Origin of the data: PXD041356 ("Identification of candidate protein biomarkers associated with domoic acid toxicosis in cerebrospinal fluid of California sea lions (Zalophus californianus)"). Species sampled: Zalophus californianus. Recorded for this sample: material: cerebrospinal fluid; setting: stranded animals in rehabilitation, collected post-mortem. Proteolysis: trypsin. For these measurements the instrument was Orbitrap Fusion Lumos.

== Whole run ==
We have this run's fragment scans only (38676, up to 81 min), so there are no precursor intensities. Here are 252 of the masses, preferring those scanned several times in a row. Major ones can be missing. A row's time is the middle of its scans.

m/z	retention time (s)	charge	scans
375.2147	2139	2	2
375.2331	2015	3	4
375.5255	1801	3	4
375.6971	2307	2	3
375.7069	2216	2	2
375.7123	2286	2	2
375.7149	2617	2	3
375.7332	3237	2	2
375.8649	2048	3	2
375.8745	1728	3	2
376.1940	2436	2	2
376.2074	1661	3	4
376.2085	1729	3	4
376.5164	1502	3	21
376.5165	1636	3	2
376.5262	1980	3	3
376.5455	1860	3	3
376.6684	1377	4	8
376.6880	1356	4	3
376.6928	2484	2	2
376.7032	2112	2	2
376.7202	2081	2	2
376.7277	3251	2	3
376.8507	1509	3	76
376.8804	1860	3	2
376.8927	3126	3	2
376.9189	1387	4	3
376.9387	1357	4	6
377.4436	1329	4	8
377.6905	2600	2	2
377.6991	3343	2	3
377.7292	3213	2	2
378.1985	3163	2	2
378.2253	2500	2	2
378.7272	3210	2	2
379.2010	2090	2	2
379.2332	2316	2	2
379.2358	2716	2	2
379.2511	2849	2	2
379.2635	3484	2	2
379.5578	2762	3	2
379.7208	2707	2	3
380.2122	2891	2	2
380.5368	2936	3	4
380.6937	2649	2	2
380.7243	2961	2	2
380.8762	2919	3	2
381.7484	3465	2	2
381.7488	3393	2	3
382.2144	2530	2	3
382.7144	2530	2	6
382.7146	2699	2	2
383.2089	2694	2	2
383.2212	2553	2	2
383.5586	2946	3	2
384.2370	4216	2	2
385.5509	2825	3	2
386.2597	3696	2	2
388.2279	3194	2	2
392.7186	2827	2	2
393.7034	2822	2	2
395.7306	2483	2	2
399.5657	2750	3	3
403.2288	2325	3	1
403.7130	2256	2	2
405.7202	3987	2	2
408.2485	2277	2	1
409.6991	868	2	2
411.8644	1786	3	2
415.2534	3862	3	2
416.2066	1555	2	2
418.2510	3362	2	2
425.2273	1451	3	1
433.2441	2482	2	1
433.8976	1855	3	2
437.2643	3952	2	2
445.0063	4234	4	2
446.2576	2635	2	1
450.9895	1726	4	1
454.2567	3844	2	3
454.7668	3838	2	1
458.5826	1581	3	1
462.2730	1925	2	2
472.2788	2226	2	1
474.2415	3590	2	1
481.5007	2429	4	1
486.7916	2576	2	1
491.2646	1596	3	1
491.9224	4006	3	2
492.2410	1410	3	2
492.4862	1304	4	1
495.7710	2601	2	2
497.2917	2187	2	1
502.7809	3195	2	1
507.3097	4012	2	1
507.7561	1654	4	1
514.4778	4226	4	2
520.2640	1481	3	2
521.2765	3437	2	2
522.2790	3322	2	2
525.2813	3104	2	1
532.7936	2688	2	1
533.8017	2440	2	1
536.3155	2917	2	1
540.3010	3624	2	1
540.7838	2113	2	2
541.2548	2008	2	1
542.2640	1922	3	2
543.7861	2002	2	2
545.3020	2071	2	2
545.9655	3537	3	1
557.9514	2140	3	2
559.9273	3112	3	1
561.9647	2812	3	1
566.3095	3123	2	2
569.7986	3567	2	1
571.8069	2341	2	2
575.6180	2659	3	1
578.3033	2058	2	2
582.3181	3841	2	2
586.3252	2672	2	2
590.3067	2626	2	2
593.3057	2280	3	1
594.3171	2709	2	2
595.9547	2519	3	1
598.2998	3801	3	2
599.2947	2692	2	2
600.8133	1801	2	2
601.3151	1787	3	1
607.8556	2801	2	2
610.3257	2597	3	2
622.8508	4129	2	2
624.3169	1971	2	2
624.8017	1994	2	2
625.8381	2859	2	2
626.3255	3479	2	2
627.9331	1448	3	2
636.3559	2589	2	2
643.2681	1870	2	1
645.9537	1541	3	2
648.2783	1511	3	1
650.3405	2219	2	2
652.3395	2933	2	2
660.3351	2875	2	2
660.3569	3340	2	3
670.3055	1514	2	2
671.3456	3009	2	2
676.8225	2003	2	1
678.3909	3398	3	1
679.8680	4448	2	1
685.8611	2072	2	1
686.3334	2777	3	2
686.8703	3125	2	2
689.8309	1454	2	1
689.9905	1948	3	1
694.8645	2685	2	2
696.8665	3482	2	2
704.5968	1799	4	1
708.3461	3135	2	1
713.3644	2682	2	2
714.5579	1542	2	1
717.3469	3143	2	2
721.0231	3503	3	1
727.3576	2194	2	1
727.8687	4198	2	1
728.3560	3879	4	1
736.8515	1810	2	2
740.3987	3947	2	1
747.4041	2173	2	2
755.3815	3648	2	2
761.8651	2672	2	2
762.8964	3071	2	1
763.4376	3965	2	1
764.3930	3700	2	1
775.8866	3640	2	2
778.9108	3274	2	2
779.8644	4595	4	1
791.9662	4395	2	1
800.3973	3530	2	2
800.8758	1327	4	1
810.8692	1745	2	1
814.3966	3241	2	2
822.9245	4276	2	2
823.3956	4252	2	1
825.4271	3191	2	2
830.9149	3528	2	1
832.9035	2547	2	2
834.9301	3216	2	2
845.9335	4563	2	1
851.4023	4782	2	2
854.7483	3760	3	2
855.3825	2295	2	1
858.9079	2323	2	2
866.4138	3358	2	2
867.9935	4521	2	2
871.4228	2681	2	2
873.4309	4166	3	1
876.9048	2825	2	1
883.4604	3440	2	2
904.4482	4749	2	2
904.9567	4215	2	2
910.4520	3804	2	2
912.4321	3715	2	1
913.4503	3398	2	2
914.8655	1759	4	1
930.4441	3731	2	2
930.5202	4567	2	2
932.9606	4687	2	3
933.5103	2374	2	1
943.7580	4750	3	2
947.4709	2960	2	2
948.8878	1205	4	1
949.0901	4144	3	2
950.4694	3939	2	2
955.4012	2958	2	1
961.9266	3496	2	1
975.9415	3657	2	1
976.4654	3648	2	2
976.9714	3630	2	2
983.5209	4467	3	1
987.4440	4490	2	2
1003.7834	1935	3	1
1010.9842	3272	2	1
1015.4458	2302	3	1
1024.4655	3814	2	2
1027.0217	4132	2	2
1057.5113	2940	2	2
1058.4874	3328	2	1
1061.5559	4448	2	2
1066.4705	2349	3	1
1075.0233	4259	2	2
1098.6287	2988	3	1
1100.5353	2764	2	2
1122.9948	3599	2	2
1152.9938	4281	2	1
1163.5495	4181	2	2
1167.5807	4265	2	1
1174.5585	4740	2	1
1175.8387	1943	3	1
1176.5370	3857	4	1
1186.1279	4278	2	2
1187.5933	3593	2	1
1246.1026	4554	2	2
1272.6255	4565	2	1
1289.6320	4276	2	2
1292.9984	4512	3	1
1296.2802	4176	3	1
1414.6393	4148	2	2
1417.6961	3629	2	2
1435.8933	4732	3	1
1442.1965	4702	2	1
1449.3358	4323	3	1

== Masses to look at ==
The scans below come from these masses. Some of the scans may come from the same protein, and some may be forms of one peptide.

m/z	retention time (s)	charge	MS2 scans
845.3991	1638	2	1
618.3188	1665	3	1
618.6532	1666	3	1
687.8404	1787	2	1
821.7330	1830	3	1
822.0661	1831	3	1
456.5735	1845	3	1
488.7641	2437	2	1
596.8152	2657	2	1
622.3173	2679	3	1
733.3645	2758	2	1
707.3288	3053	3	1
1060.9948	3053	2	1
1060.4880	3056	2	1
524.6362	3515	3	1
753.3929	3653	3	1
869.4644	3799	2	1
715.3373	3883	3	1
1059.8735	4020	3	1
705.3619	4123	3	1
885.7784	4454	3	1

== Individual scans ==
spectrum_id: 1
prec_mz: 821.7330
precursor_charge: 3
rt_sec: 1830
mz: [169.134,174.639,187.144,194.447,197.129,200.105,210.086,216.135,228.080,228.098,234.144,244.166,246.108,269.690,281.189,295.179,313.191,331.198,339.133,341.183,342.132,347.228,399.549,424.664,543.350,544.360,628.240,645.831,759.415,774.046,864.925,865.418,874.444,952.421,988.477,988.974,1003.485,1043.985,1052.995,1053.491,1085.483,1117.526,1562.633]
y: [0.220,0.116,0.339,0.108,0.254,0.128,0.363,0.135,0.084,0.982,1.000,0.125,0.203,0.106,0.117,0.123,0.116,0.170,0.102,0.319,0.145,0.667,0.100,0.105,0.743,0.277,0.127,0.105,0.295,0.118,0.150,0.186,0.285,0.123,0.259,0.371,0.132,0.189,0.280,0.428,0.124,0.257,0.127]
Matched peaks: 234.144 y(2) +SK; 347.228 y(3) +I; 543.350 y(5) +PV; 759.415 y(7) +SE; 874.444 y(8) +D; 1003.485 y(9) +E; 1117.526 y(10) +N; 988.477 y(17)^2; 1052.995 y(18)^2 +E; 246.108 b(3) +GST; 216.135 y(2)-H2O; 864.925 y(15)-NH3^2; 1043.985 y(18)-H2O^2; 228.098 b(3)-H2O; 341.183 b(4)-H2O; 169.134 PV-CO internal; 197.129 PV internal; 988.974 y(17)^2 iso1; 1053.491 y(18)^2 iso1
Peptide: GSTIETEQKEDKNEDSEPVISK (very likely, 90%)
Source protein: Protein enabled homolog (ENAH, A0A6P9EX98)

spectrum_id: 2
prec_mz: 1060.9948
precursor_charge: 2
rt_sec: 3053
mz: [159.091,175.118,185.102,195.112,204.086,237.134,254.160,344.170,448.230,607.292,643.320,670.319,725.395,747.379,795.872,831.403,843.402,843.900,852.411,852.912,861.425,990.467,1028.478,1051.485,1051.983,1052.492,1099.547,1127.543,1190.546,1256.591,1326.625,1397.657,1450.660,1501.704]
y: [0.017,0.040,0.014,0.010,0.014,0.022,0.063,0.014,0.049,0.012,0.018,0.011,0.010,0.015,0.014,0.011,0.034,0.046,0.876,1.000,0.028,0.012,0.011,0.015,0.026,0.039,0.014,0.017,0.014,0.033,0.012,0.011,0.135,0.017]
Matched peaks: 175.118 y(1) +R; 448.230 y(3) +SW; 747.379 y(6) +AVE; 861.425 y(7) +N; 990.467 y(8) +E; 1190.546 y(10) +EA; 1450.660 y(12) +PY; 852.411 y(14)^2 +PR; 670.319 b(6); 344.170 y(2)-NH3; 843.900 y(14)-NH3^2; 1051.485 prec-H2O^2; 1051.983 prec-NH3^2; 254.160 PR internal; 643.320 PRPYE internal; 159.091 W immonium; 852.912 y(14)^2 iso1; 1052.492 prec-NH3^2 iso1
Peptide: EATDPRPYEAENAVESWR isolated at M+1 (very likely, 90%)
Source protein: F-actin-capping protein subunit alpha (CAPZA2, A0A6J2BC19)

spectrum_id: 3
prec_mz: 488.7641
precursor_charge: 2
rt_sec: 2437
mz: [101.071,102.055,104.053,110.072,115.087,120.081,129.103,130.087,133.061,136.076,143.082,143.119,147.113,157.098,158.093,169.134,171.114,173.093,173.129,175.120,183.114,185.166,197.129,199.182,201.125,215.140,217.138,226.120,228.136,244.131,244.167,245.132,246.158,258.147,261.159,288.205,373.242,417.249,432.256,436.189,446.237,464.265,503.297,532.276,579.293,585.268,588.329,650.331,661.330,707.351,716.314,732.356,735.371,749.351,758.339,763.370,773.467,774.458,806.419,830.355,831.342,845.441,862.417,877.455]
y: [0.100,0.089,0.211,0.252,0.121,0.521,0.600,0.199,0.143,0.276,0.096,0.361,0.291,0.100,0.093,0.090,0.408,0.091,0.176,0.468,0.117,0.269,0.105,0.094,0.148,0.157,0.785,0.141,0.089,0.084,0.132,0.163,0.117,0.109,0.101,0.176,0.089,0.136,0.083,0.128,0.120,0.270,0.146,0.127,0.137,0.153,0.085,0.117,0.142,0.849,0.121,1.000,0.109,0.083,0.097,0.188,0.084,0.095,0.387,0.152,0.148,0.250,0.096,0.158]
Matched peaks: 175.120 y(1) +R; 246.158 y(2) +A; 464.265 y(4) +AF; 579.293 y(5) +D; 650.331 y(6) +A; 707.351 y(7) +G; 806.419 y(8) +V; 877.455 y(9) +A; 171.114 b(2) +VA; 158.093 y(1)-NH3; 143.119 a(2); 228.136 AVG internal; 120.081 F immonium
Peptide: VAVGADAFAR (near certain, 99%)
Source protein: Matrix remodeling-associated protein 8 (MXRA8, A0A6J2BFJ6)
Another precursor seems to contribute: MLAEDELR, 2+, precursor 488.74. Ions: 245.132 b(2); 288.205 y(2); 417.249 y(3); 532.276 y(4); 732.356 y(6); 845.441 y(7)

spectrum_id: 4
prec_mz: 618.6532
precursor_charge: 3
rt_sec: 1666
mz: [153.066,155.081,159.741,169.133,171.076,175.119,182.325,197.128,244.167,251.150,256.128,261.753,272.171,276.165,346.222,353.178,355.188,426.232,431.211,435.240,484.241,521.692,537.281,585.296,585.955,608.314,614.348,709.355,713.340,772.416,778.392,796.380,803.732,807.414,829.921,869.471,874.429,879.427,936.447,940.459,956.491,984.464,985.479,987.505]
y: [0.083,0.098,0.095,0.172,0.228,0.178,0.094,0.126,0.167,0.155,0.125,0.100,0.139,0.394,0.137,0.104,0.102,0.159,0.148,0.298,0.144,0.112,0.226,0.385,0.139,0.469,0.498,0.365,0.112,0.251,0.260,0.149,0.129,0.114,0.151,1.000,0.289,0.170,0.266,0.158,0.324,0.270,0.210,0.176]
Matched peaks: 244.167 y(2) +PK; 614.348 y(6); 772.416 y(8) +GT; 869.471 y(9) +P; 435.240 y(9)^2; 956.491 y(10) +S; 537.281 b(5); 608.314 b(6) +A; 709.355 b(7) +T; 355.188 b(7)^2; 796.380 b(8) +S; 984.464 b(10) +TS; 426.232 y(9)-H2O^2; 778.392 b(8)-H2O; 879.427 b(9)-H2O; 155.081 PG internal; 256.128 PGT internal; 353.178 PGTP internal
Peptide: RPAPDATSTSPGTPATTPK isolated at M+1 (near certain, 99%)
Source protein: Myb-binding protein 1A (MYBBP1A, A0A6J2FN90)

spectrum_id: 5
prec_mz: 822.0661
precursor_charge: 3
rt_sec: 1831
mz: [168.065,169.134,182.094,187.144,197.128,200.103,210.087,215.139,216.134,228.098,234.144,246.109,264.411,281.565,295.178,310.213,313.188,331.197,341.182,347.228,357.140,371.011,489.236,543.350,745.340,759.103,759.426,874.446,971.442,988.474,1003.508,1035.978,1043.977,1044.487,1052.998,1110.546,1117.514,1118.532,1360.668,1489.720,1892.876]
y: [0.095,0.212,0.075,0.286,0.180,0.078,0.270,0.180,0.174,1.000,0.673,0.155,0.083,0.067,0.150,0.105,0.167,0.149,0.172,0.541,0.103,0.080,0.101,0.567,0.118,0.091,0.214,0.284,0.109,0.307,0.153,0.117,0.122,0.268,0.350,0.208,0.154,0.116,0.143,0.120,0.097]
Matched peaks: 234.144 y(2) +SK; 347.228 y(3) +I; 543.350 y(5) +PV; 759.426 y(7) +SE; 874.446 y(8) +D; 1003.508 y(9) +E; 1360.668 y(12) +DKN; 1489.720 y(13) +E; 745.340 y(13)^2; 988.474 y(17)^2; 1052.998 y(18)^2 +E; 246.109 b(3) +GST; 216.134 y(2)-H2O; 215.139 y(4)-NH3^2; 1043.977 y(18)-H2O^2; 1044.487 y(18)-NH3^2; 228.098 b(3)-H2O; 341.182 b(4)-H2O; 169.134 PV-CO internal; 197.128 PV internal; 310.213 PVI internal
Peptide: GSTIETEQKEDKNEDSEPVISK isolated at M+1 (near certain, 99%)
Source protein: Protein enabled homolog (ENAH, A0A6P9EX98)

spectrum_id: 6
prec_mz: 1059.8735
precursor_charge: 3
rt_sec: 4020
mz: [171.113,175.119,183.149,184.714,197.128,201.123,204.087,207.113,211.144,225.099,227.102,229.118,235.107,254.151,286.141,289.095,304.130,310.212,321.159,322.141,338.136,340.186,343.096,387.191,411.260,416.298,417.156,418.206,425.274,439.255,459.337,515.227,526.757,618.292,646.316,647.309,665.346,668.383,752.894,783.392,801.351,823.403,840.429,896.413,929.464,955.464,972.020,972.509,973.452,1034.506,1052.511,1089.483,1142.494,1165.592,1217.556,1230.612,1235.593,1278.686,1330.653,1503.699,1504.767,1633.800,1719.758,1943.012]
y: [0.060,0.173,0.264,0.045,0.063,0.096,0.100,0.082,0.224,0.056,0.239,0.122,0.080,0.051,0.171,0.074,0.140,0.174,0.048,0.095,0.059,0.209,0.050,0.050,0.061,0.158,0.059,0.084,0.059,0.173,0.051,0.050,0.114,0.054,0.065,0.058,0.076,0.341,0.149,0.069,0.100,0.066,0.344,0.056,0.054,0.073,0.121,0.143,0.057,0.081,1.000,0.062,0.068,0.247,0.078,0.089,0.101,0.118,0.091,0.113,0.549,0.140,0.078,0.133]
Matched peaks: no assignments
Peptide: no confident match

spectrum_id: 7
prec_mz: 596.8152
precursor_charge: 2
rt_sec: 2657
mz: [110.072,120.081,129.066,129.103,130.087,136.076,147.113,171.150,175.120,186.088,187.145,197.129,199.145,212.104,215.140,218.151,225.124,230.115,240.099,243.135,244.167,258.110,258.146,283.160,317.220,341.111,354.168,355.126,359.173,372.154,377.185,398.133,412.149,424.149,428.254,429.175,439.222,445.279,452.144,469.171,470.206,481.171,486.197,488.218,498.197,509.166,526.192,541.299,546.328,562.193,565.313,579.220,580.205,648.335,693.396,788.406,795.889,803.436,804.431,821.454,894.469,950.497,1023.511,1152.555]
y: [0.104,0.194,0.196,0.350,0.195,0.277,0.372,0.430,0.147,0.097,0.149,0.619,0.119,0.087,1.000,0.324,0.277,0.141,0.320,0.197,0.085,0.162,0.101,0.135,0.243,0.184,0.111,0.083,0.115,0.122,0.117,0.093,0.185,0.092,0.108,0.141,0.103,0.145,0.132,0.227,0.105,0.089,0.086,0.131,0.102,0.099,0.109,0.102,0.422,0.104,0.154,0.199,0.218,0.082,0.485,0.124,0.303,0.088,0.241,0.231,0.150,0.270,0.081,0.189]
Matched peaks: 147.113 y(1) +K; 218.151 y(2) +A; 317.220 y(3) +V; 445.279 y(4) +Q; 546.328 y(5) +T; 693.396 y(6) +F; 821.454 y(7) +Q; 950.497 y(8) +E; 243.135 b(2) +EL; 129.103 y(1)-H2O; 130.087 y(1)-NH3; 428.254 y(4)-NH3; 804.431 y(7)-NH3; 225.124 b(2)-H2O; 354.168 b(3)-H2O; 215.140 a(2); 359.173 QFT-H2O internal; 377.185 QFT internal; 120.081 F immonium
Peptide: ELEQFTQVAK (near certain, 99%)
Source protein: NADH dehydrogenase [ubiquinone] 1 beta subcomplex subunit 10 (NDUFB10, A0A6J2ES42)

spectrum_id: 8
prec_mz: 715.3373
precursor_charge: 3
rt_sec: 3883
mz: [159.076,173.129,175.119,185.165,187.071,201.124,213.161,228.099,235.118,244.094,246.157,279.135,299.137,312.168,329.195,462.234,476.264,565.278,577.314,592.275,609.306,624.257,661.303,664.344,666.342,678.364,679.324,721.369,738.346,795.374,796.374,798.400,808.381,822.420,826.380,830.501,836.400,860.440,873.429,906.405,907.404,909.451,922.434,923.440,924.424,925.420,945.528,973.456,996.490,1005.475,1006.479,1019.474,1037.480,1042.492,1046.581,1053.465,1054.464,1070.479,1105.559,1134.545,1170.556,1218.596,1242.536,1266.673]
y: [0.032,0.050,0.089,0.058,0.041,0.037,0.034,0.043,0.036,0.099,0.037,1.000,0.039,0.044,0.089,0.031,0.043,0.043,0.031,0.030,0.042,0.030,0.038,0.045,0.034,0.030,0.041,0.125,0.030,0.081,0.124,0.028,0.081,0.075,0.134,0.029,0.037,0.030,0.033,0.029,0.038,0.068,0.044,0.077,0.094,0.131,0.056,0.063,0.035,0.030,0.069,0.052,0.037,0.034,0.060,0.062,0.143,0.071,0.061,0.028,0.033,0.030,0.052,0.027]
Matched peaks: no assignments
Peptide: no reliable match

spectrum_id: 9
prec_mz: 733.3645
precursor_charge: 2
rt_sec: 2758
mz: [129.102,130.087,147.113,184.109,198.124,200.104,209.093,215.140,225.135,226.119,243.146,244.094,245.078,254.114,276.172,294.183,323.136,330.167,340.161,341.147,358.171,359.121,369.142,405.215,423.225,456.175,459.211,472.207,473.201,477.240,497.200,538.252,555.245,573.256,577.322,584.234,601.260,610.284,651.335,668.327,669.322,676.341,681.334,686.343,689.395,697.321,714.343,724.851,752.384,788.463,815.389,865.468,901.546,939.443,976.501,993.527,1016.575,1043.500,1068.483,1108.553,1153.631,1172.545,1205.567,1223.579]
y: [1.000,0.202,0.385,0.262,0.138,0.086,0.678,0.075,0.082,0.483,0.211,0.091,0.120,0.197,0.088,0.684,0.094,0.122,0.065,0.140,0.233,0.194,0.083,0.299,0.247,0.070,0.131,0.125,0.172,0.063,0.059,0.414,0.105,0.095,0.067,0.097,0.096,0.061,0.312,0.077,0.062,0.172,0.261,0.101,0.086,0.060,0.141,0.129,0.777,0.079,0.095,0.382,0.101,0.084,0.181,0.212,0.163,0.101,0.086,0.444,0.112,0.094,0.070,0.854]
Matched peaks: 147.113 y(1) +K; 294.183 y(2) +F; 423.225 y(3) +E; 538.252 y(4) +D; 651.335 y(5) +L; 752.384 y(6) +T; 865.468 y(7) +I; 993.527 y(8) +Q; 1108.553 y(9) +D; 1223.579 y(10) +D; 676.341 y(11)^2 +K; 243.146 b(2) +NK; 358.171 b(3) +D; 473.201 b(4) +D; 601.260 b(5) +Q; 714.343 b(6) +I; 815.389 b(7) +T; 1043.500 b(9) +LD; 1172.545 b(10) +E; 129.102 y(1)-H2O; 130.087 y(1)-NH3; 276.172 y(2)-H2O; 405.215 y(3)-H2O; 976.501 y(8)-NH3; 1205.567 y(10)-H2O; 225.135 b(2)-H2O; 226.119 b(2)-NH3; 340.161 b(3)-H2O; 341.147 b(3)-NH3; 456.175 b(4)-NH3; 584.234 b(5)-NH3; 697.321 b(6)-NH3; 686.343 a(6); 724.851 prec-NH3^2; 215.140 IT internal; 244.094 DQ internal; 245.078 DE internal; 330.167 TLD internal; 359.121 DDQ internal; 459.211 TLDE internal; 472.207 DDQI internal
Peptide: NKDDQITLDEFK (near certain, 99%)
Source protein: Visinin-like protein 1 (VSNL1, A0A6J2F9X9)

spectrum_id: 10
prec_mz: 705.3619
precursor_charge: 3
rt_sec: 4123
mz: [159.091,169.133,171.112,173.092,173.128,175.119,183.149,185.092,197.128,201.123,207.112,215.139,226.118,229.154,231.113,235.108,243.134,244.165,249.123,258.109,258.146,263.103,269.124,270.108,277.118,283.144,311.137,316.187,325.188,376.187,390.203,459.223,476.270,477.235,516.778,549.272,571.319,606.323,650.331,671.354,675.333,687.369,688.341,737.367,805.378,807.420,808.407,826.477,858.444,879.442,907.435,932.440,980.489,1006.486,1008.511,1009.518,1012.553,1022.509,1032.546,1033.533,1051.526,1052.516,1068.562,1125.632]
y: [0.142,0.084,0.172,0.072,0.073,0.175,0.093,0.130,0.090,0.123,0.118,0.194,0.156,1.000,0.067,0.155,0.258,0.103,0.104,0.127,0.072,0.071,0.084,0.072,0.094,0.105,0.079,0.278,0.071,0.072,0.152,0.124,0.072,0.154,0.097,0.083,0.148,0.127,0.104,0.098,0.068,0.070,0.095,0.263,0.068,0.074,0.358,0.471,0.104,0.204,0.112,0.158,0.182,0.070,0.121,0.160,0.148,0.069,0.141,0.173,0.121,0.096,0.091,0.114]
Matched peaks: no assignments
Peptide: unidentified

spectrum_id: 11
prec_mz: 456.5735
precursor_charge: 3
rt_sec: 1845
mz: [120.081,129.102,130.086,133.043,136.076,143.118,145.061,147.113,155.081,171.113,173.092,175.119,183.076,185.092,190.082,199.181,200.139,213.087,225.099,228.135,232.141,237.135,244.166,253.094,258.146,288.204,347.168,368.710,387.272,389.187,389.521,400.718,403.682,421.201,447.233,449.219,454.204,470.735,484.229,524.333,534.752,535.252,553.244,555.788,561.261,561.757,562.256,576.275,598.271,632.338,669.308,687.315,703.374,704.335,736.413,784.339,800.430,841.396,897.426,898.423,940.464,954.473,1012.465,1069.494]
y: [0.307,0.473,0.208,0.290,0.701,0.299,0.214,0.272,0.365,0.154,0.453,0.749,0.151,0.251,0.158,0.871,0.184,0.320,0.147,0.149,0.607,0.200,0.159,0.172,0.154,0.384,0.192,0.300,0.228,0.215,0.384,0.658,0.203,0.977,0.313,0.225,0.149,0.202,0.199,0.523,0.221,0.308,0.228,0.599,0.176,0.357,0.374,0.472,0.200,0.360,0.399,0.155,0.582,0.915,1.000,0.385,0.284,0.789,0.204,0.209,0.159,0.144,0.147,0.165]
Matched peaks: 175.119 y(1) +R; 447.233 y(4) +GSQ; 576.275 y(5) +E; 704.335 y(6) +Q; 841.396 y(7) +H; 421.201 y(7)^2; 940.464 y(8) +V; 470.735 y(8)^2; 555.788 y(10)^2 +GL; 145.061 b(2) +SG; 258.146 b(3) +L; 687.315 y(6)-NH3; 228.135 GLG internal
Peptide: SGLGLVHQEGSQR (near certain, 99%)
Source protein: LOW QUALITY PROTEIN: protein FAM171A1 (FAM171A1, A0A6J2D6U8)

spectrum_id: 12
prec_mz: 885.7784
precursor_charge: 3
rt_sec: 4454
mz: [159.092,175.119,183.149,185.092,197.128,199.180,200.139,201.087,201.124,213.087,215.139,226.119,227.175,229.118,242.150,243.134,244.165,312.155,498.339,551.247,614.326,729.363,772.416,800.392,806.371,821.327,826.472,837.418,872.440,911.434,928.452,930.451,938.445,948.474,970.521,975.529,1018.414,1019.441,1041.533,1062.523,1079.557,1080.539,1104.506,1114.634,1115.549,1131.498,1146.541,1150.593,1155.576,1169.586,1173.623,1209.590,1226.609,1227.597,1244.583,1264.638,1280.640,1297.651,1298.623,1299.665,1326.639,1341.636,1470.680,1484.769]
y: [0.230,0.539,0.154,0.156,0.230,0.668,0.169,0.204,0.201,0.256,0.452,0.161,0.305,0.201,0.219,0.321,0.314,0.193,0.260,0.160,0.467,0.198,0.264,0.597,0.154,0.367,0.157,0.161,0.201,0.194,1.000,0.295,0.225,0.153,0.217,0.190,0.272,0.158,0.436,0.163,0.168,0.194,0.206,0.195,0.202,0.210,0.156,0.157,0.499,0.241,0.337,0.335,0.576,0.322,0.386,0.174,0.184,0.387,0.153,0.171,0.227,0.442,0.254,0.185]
Matched peaks: no assignments
Peptide: unidentified

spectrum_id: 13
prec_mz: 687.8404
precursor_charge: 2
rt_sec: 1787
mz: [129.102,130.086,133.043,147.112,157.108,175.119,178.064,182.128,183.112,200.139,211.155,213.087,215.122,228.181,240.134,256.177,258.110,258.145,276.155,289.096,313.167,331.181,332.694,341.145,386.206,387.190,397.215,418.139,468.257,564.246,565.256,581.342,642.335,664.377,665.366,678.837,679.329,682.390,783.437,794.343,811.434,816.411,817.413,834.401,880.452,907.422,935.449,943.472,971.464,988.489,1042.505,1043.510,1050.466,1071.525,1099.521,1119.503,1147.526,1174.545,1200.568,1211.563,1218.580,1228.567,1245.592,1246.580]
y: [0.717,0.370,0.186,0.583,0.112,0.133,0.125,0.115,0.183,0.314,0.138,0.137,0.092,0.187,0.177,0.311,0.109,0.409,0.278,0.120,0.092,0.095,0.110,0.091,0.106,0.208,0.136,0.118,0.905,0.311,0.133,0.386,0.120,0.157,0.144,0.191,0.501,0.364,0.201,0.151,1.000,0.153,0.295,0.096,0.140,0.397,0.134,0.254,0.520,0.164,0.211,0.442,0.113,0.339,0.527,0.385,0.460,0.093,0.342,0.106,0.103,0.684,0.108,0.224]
Matched peaks: 147.112 y(1) +K; 276.155 y(2) +E; 564.246 y(4) +C[+57.0215]Q; 794.343 y(6) +TE; 907.422 y(7) +I; 1119.503 y(9) +PD; 1218.580 y(10) +V; 256.177 b(2) +RV; 468.257 b(4) +PD; 581.342 b(5) +I; 682.390 b(6) +T; 811.434 b(7) +E; 971.464 b(8) +C[+57.0215]; 1099.521 b(9) +Q; 1228.567 b(10) +E; 129.102 y(1)-H2O; 130.086 y(1)-NH3; 258.145 y(2)-H2O; 386.206 y(3)-H2O; 387.190 y(3)-NH3; 1200.568 y(10)-H2O; 664.377 b(6)-H2O; 665.366 b(6)-NH3; 332.694 b(6)-H2O^2; 397.215 b(7)-H2O^2; 228.181 a(2); 783.437 a(7); 943.472 a(8); 1071.525 a(9); 678.837 prec-H2O^2; 679.329 prec-NH3^2; 213.087 PD internal; 258.110 QE internal; 289.096 C[+57.0215]Q internal; 418.139 EC[+57.0215]Q internal; 133.043 C(cam) immonium
Peptide: RVPDITEC[+57.0215]QEK (near certain, 99%)
Source protein: NADH dehydrogenase [ubiquinone] 1 beta subcomplex subunit 10 (NDUFB10, A0A6J2ES42)

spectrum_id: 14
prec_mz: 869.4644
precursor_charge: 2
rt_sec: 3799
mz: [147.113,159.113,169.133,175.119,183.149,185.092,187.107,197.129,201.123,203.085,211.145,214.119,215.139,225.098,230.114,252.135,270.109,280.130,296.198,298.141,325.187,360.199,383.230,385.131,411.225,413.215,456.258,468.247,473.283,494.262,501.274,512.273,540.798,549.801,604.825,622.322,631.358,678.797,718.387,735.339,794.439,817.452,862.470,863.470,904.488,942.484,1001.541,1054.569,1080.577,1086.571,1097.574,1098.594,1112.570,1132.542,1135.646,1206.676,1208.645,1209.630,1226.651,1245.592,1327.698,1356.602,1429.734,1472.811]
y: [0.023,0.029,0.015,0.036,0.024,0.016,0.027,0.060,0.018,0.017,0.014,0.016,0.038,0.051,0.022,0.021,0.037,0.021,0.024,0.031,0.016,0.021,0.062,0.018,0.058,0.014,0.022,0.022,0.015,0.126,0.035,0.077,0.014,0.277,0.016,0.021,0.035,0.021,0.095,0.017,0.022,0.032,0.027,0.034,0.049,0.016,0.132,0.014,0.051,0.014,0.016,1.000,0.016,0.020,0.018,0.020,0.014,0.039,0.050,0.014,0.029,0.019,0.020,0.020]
Matched peaks: no assignments
Peptide: unknown

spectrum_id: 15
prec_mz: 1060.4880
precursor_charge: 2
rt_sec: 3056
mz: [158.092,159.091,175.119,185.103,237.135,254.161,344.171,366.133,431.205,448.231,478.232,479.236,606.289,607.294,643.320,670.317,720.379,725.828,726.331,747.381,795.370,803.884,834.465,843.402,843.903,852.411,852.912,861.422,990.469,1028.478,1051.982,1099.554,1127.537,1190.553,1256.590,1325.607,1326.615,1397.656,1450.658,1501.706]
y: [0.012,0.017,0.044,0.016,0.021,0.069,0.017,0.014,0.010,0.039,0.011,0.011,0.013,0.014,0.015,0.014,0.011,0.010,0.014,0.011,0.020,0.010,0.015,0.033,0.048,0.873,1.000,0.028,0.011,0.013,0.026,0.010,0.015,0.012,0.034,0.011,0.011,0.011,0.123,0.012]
Matched peaks: 175.119 y(1) +R; 448.231 y(3) +SW; 747.381 y(6) +AVE; 861.422 y(7) +N; 990.469 y(8) +E; 1190.553 y(10) +EA; 1450.658 y(12) +PY; 725.828 y(12)^2; 803.884 y(13)^2 +R; 852.411 y(14)^2 +P; 670.317 b(6); 158.092 y(1)-NH3; 344.171 y(2)-NH3; 431.205 y(3)-NH3; 795.370 y(13)-NH3^2; 843.903 y(14)-NH3^2; 1051.982 prec-NH3^2; 254.161 PR internal; 643.320 PRPYE internal; 159.091 W immonium; 726.331 y(12)^2 iso1; 852.912 y(14)^2 iso1
Peptide: EATDPRPYEAENAVESWR (near certain, 99%)
Source protein: F-actin-capping protein subunit alpha (CAPZA2, A0A6J2BC19)

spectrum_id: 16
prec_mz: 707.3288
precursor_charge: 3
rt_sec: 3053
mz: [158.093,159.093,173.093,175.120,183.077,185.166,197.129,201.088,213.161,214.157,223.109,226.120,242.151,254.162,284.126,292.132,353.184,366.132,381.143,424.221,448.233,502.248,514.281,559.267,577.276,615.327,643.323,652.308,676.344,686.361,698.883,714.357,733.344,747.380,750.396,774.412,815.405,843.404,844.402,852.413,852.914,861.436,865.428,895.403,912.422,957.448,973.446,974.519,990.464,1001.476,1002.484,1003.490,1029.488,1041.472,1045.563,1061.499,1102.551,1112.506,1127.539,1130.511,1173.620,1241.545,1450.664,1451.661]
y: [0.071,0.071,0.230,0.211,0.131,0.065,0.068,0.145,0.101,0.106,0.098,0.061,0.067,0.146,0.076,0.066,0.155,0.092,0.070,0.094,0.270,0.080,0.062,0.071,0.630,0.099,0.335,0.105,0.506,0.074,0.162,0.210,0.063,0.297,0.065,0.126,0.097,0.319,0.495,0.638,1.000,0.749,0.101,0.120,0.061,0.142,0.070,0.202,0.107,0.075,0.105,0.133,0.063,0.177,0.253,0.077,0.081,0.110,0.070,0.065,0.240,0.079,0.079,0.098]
Same neutral mass as scan 15, at another charge and at about the same time. The peaks in common include scan 15's y(1), y(3), y(6), y(8), y(12) and y(14)^2.
Matched peaks: 175.120 y(1) +R; 448.233 y(3) +SW; 577.276 y(4) +E; 676.344 y(5) +V; 747.380 y(6) +A; 990.464 y(8) +EN; 1061.499 y(9) +A; 1450.664 y(12) +PYE; 852.413 y(14)^2 +PR; 201.088 b(2) +EA; 1130.511 b(10); 973.446 b(17)^2; 158.093 y(1)-NH3; 559.267 y(4)-H2O; 844.402 y(7)-NH3; 183.077 b(2)-H2O; 284.126 b(3)-H2O; 652.308 b(6)-H2O; 912.422 b(8)-H2O; 1041.472 b(9)-H2O; 1112.506 b(10)-H2O; 1241.545 b(11)-H2O; 173.093 a(2); 254.162 PR internal; 514.281 PRPY internal; 643.323 PRPYE internal; 714.357 PRPYEA internal; 159.093 W immonium; 852.914 y(14)^2 iso1; 1451.661 y(12) iso1
Peptide: EATDPRPYEAENAVESWR (near certain, 99%)
Source protein: F-actin-capping protein subunit alpha (CAPZA2, A0A6J2BC19)

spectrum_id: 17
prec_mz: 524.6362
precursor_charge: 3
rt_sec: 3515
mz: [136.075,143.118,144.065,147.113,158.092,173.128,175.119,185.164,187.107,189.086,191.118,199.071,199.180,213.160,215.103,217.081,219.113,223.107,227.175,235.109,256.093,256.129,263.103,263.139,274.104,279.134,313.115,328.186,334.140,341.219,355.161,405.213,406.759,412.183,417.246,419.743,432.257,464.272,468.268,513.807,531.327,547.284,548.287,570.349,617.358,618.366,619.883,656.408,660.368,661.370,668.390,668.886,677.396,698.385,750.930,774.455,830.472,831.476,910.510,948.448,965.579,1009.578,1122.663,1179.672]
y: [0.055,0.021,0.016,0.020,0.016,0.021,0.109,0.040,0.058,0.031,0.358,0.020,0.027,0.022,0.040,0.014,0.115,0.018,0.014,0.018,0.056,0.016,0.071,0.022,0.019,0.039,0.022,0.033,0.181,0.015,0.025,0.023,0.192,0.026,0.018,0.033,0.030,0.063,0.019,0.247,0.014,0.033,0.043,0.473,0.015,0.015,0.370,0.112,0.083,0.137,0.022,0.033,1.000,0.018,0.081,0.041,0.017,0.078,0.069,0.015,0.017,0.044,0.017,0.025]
Matched peaks: 175.119 y(1) +R; 656.408 y(6); 406.759 y(7)^2 +R; 464.272 y(8)^2 +D; 513.807 y(9)^2 +V; 570.349 y(10)^2 +L; 619.883 y(11)^2 +V; 677.396 y(12)^2 +D; 750.930 y(13)^2 +F; 219.113 b(2) +AF; 334.140 b(3) +D; 158.092 y(1)-NH3; 910.510 y(8)-NH3; 1009.578 y(9)-NH3; 1122.663 y(10)-NH3; 668.390 y(12)-H2O^2; 668.886 y(12)-NH3^2; 191.118 a(2); 185.164 VL-CO internal; 187.107 DV-CO internal; 213.160 VL internal; 215.103 DV internal; 235.109 FD-CO internal; 263.103 FD internal; 328.186 DVL internal
Peptide: AFDVLVDRPVTLAR (near certain, 99%)
Source protein: NADH dehydrogenase [ubiquinone] 1 beta subcomplex subunit 10 (NDUFB10, A0A6J2ES42)

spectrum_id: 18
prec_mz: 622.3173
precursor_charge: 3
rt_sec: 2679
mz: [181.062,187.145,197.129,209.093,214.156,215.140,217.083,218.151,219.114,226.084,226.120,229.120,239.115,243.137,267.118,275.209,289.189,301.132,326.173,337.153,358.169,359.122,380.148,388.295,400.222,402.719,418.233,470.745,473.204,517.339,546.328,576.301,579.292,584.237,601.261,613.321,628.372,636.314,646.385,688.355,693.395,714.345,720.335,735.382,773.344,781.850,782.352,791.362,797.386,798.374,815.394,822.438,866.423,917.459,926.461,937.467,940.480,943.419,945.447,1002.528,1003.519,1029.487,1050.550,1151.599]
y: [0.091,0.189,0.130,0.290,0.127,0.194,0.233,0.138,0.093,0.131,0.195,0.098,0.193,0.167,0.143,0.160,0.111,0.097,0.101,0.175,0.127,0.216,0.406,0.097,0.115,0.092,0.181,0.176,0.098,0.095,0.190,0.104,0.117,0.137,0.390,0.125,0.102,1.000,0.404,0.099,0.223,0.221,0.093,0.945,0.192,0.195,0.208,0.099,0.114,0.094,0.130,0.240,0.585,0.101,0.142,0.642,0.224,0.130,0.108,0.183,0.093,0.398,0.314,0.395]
Relative to scan 9, this peptide measures about 399.22 Da heavier. The peaks in common include that scan's b(4), b(5), b(6) and b(7). Shifted by that mass: that scan's y(1) to 546.328 (y(5) here), y(2) to 693.395 (y(6) here), y(3) to 822.438 (y(7) here), y(4) to 937.467 (y(8) here), y(5) to 1050.550 (y(9) here).
Matched peaks: 218.151 y(2) +AK; 289.189 y(3) +A; 418.233 y(4) +E; 546.328 y(5) +K; 693.395 y(6) +F; 822.438 y(7) +E; 937.467 y(8) +D; 1050.550 y(9) +L; 1151.599 y(10) +T; 576.301 y(10)^2; 473.204 b(4); 601.261 b(5) +Q; 301.132 b(5)^2; 714.345 b(6) +I; 815.394 b(7) +T; 400.222 y(4)-H2O; 402.719 y(7)-H2O^2; 688.355 y(12)-NH3^2; 226.120 b(2)-NH3; 584.237 b(5)-NH3; 797.386 b(7)-H2O; 798.374 b(7)-NH3; 359.122 DDQ internal
Peptide: NKDDQITLDEFKEAAK (near certain, 99%)
Source protein: Visinin-like protein 1 (VSNL1, A0A6J2F9X9)
Another precursor seems to contribute: TDYMVGSYGPR, 2+, precursor 623.28. Ions: 217.083 b(2); 380.148 b(3); 579.292 y(5); 636.314 y(6); 735.382 y(7); 866.423 y(8); 1029.487 y(9)

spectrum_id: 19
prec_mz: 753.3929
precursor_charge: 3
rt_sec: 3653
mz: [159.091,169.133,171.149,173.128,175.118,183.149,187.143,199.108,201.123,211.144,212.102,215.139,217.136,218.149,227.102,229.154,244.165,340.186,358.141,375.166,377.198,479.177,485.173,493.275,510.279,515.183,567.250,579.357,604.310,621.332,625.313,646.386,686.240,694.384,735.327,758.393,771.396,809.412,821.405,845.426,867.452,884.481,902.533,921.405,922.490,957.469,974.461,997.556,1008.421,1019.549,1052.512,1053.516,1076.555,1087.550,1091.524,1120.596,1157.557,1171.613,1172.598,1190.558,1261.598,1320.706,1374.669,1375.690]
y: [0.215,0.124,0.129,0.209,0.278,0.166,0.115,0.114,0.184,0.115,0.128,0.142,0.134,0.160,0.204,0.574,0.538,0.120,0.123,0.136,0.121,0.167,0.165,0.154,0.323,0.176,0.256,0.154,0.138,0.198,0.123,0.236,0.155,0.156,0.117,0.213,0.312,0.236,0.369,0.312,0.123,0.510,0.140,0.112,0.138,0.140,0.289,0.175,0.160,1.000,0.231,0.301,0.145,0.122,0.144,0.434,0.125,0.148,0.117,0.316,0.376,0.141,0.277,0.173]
Matched peaks: 218.149 y(2) +AK; 493.275 y(4) +FQ; 621.332 y(5) +Q; 758.393 y(6) +H; 845.426 y(7) +S; 974.461 y(8) +E; 1087.550 y(9) +I; 1190.558 y(10) +C; 1261.598 y(11) +A; 1374.669 y(12) +I; 771.396 b(7); 884.481 b(8) +I; 997.556 b(9) +I; 1171.613 b(11) +AC; 201.123 y(2)-NH3; 604.310 y(5)-NH3; 340.186 b(3)-NH3; 199.108 b(4)-NH3^2; 377.198 b(7)-H2O^2; 867.452 b(8)-NH3
Peptide: KIDGQQTIIACIESHQFQAK (near certain, 99%)
Source protein: F-actin-capping protein subunit alpha (CAPZA2, A0A6J2BC19)

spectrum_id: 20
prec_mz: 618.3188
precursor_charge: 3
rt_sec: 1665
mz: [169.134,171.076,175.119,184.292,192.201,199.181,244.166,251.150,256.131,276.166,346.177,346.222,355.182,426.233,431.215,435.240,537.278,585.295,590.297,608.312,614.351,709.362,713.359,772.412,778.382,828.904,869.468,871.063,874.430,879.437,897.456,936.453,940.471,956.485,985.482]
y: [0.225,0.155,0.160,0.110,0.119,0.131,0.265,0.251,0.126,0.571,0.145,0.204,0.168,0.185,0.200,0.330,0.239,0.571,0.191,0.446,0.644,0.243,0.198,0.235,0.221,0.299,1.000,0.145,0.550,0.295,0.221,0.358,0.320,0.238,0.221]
Matched peaks: 244.166 y(2) +PK; 614.351 y(6); 772.412 y(8) +GT; 869.468 y(9) +P; 435.240 y(9)^2; 537.278 b(5); 608.312 b(6) +A; 709.362 b(7) +T; 355.182 b(7)^2; 897.456 b(9) +ST; 426.233 y(9)-H2O^2; 590.297 b(6)-H2O; 346.177 b(7)-H2O^2; 778.382 b(8)-H2O; 879.437 b(9)-H2O; 256.131 PGT internal
Peptide: RPAPDATSTSPGTPATTPK (very likely, 90%)
Source protein: Myb-binding protein 1A (MYBBP1A, A0A6J2FN90)

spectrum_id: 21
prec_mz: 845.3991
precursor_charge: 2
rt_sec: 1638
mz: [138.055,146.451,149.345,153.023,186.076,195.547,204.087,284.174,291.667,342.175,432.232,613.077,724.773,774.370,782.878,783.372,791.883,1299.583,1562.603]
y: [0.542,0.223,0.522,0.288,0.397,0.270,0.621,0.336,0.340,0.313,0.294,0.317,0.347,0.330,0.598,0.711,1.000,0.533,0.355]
Matched peaks: no assignments
Peptide: unknown

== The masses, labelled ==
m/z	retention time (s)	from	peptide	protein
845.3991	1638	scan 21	unknown	-
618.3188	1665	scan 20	RPAPDATSTSPGTPATTPK	MYBBP1A
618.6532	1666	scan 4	RPAPDATSTSPGTPATTPK isolated at M+1	MYBBP1A
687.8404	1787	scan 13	RVPDITEC[+57.0215]QEK	NDUFB10
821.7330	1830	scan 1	GSTIETEQKEDKNEDSEPVISK	ENAH
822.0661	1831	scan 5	GSTIETEQKEDKNEDSEPVISK isolated at M+1	ENAH
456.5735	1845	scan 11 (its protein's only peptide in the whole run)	SGLGLVHQEGSQR	FAM171A1 (rests on one peptide)
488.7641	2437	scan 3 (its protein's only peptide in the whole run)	VAVGADAFAR	MXRA8 (rests on one peptide)
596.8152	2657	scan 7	ELEQFTQVAK	NDUFB10
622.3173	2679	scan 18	NKDDQITLDEFKEAAK	VSNL1
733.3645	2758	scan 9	NKDDQITLDEFK	VSNL1
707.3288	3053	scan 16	EATDPRPYEAENAVESWR	CAPZA2
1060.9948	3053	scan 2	EATDPRPYEAENAVESWR isolated at M+1	CAPZA2
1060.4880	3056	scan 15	EATDPRPYEAENAVESWR	CAPZA2
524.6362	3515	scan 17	AFDVLVDRPVTLAR	NDUFB10
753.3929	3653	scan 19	KIDGQQTIIACIESHQFQAK	CAPZA2
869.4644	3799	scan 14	unknown	-
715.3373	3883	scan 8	unknown	-
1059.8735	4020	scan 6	unknown	-
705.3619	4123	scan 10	unknown	-
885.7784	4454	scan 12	unknown	-

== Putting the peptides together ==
- Scans 2, 15, 16 and 19: 2 peptides of F-actin-capping protein subunit alpha (CAPZA2, A0A6J2BC19). These scans cover residues 104-121 and 147-166 of its 286 residues.
- Scans 7, 13 and 17: 3 peptides of NADH dehydrogenase [ubiquinone] 1 beta subcomplex subunit 10 (NDUFB10, A0A6J2ES42). These scans cover residues 36-49, 70-80 and 128-137 of its 176 residues.
- Scans 9 and 18: 2 peptides of Visinin-like protein 1 (VSNL1, A0A6J2F9X9). These scans cover residues 161-176 of its 191 residues.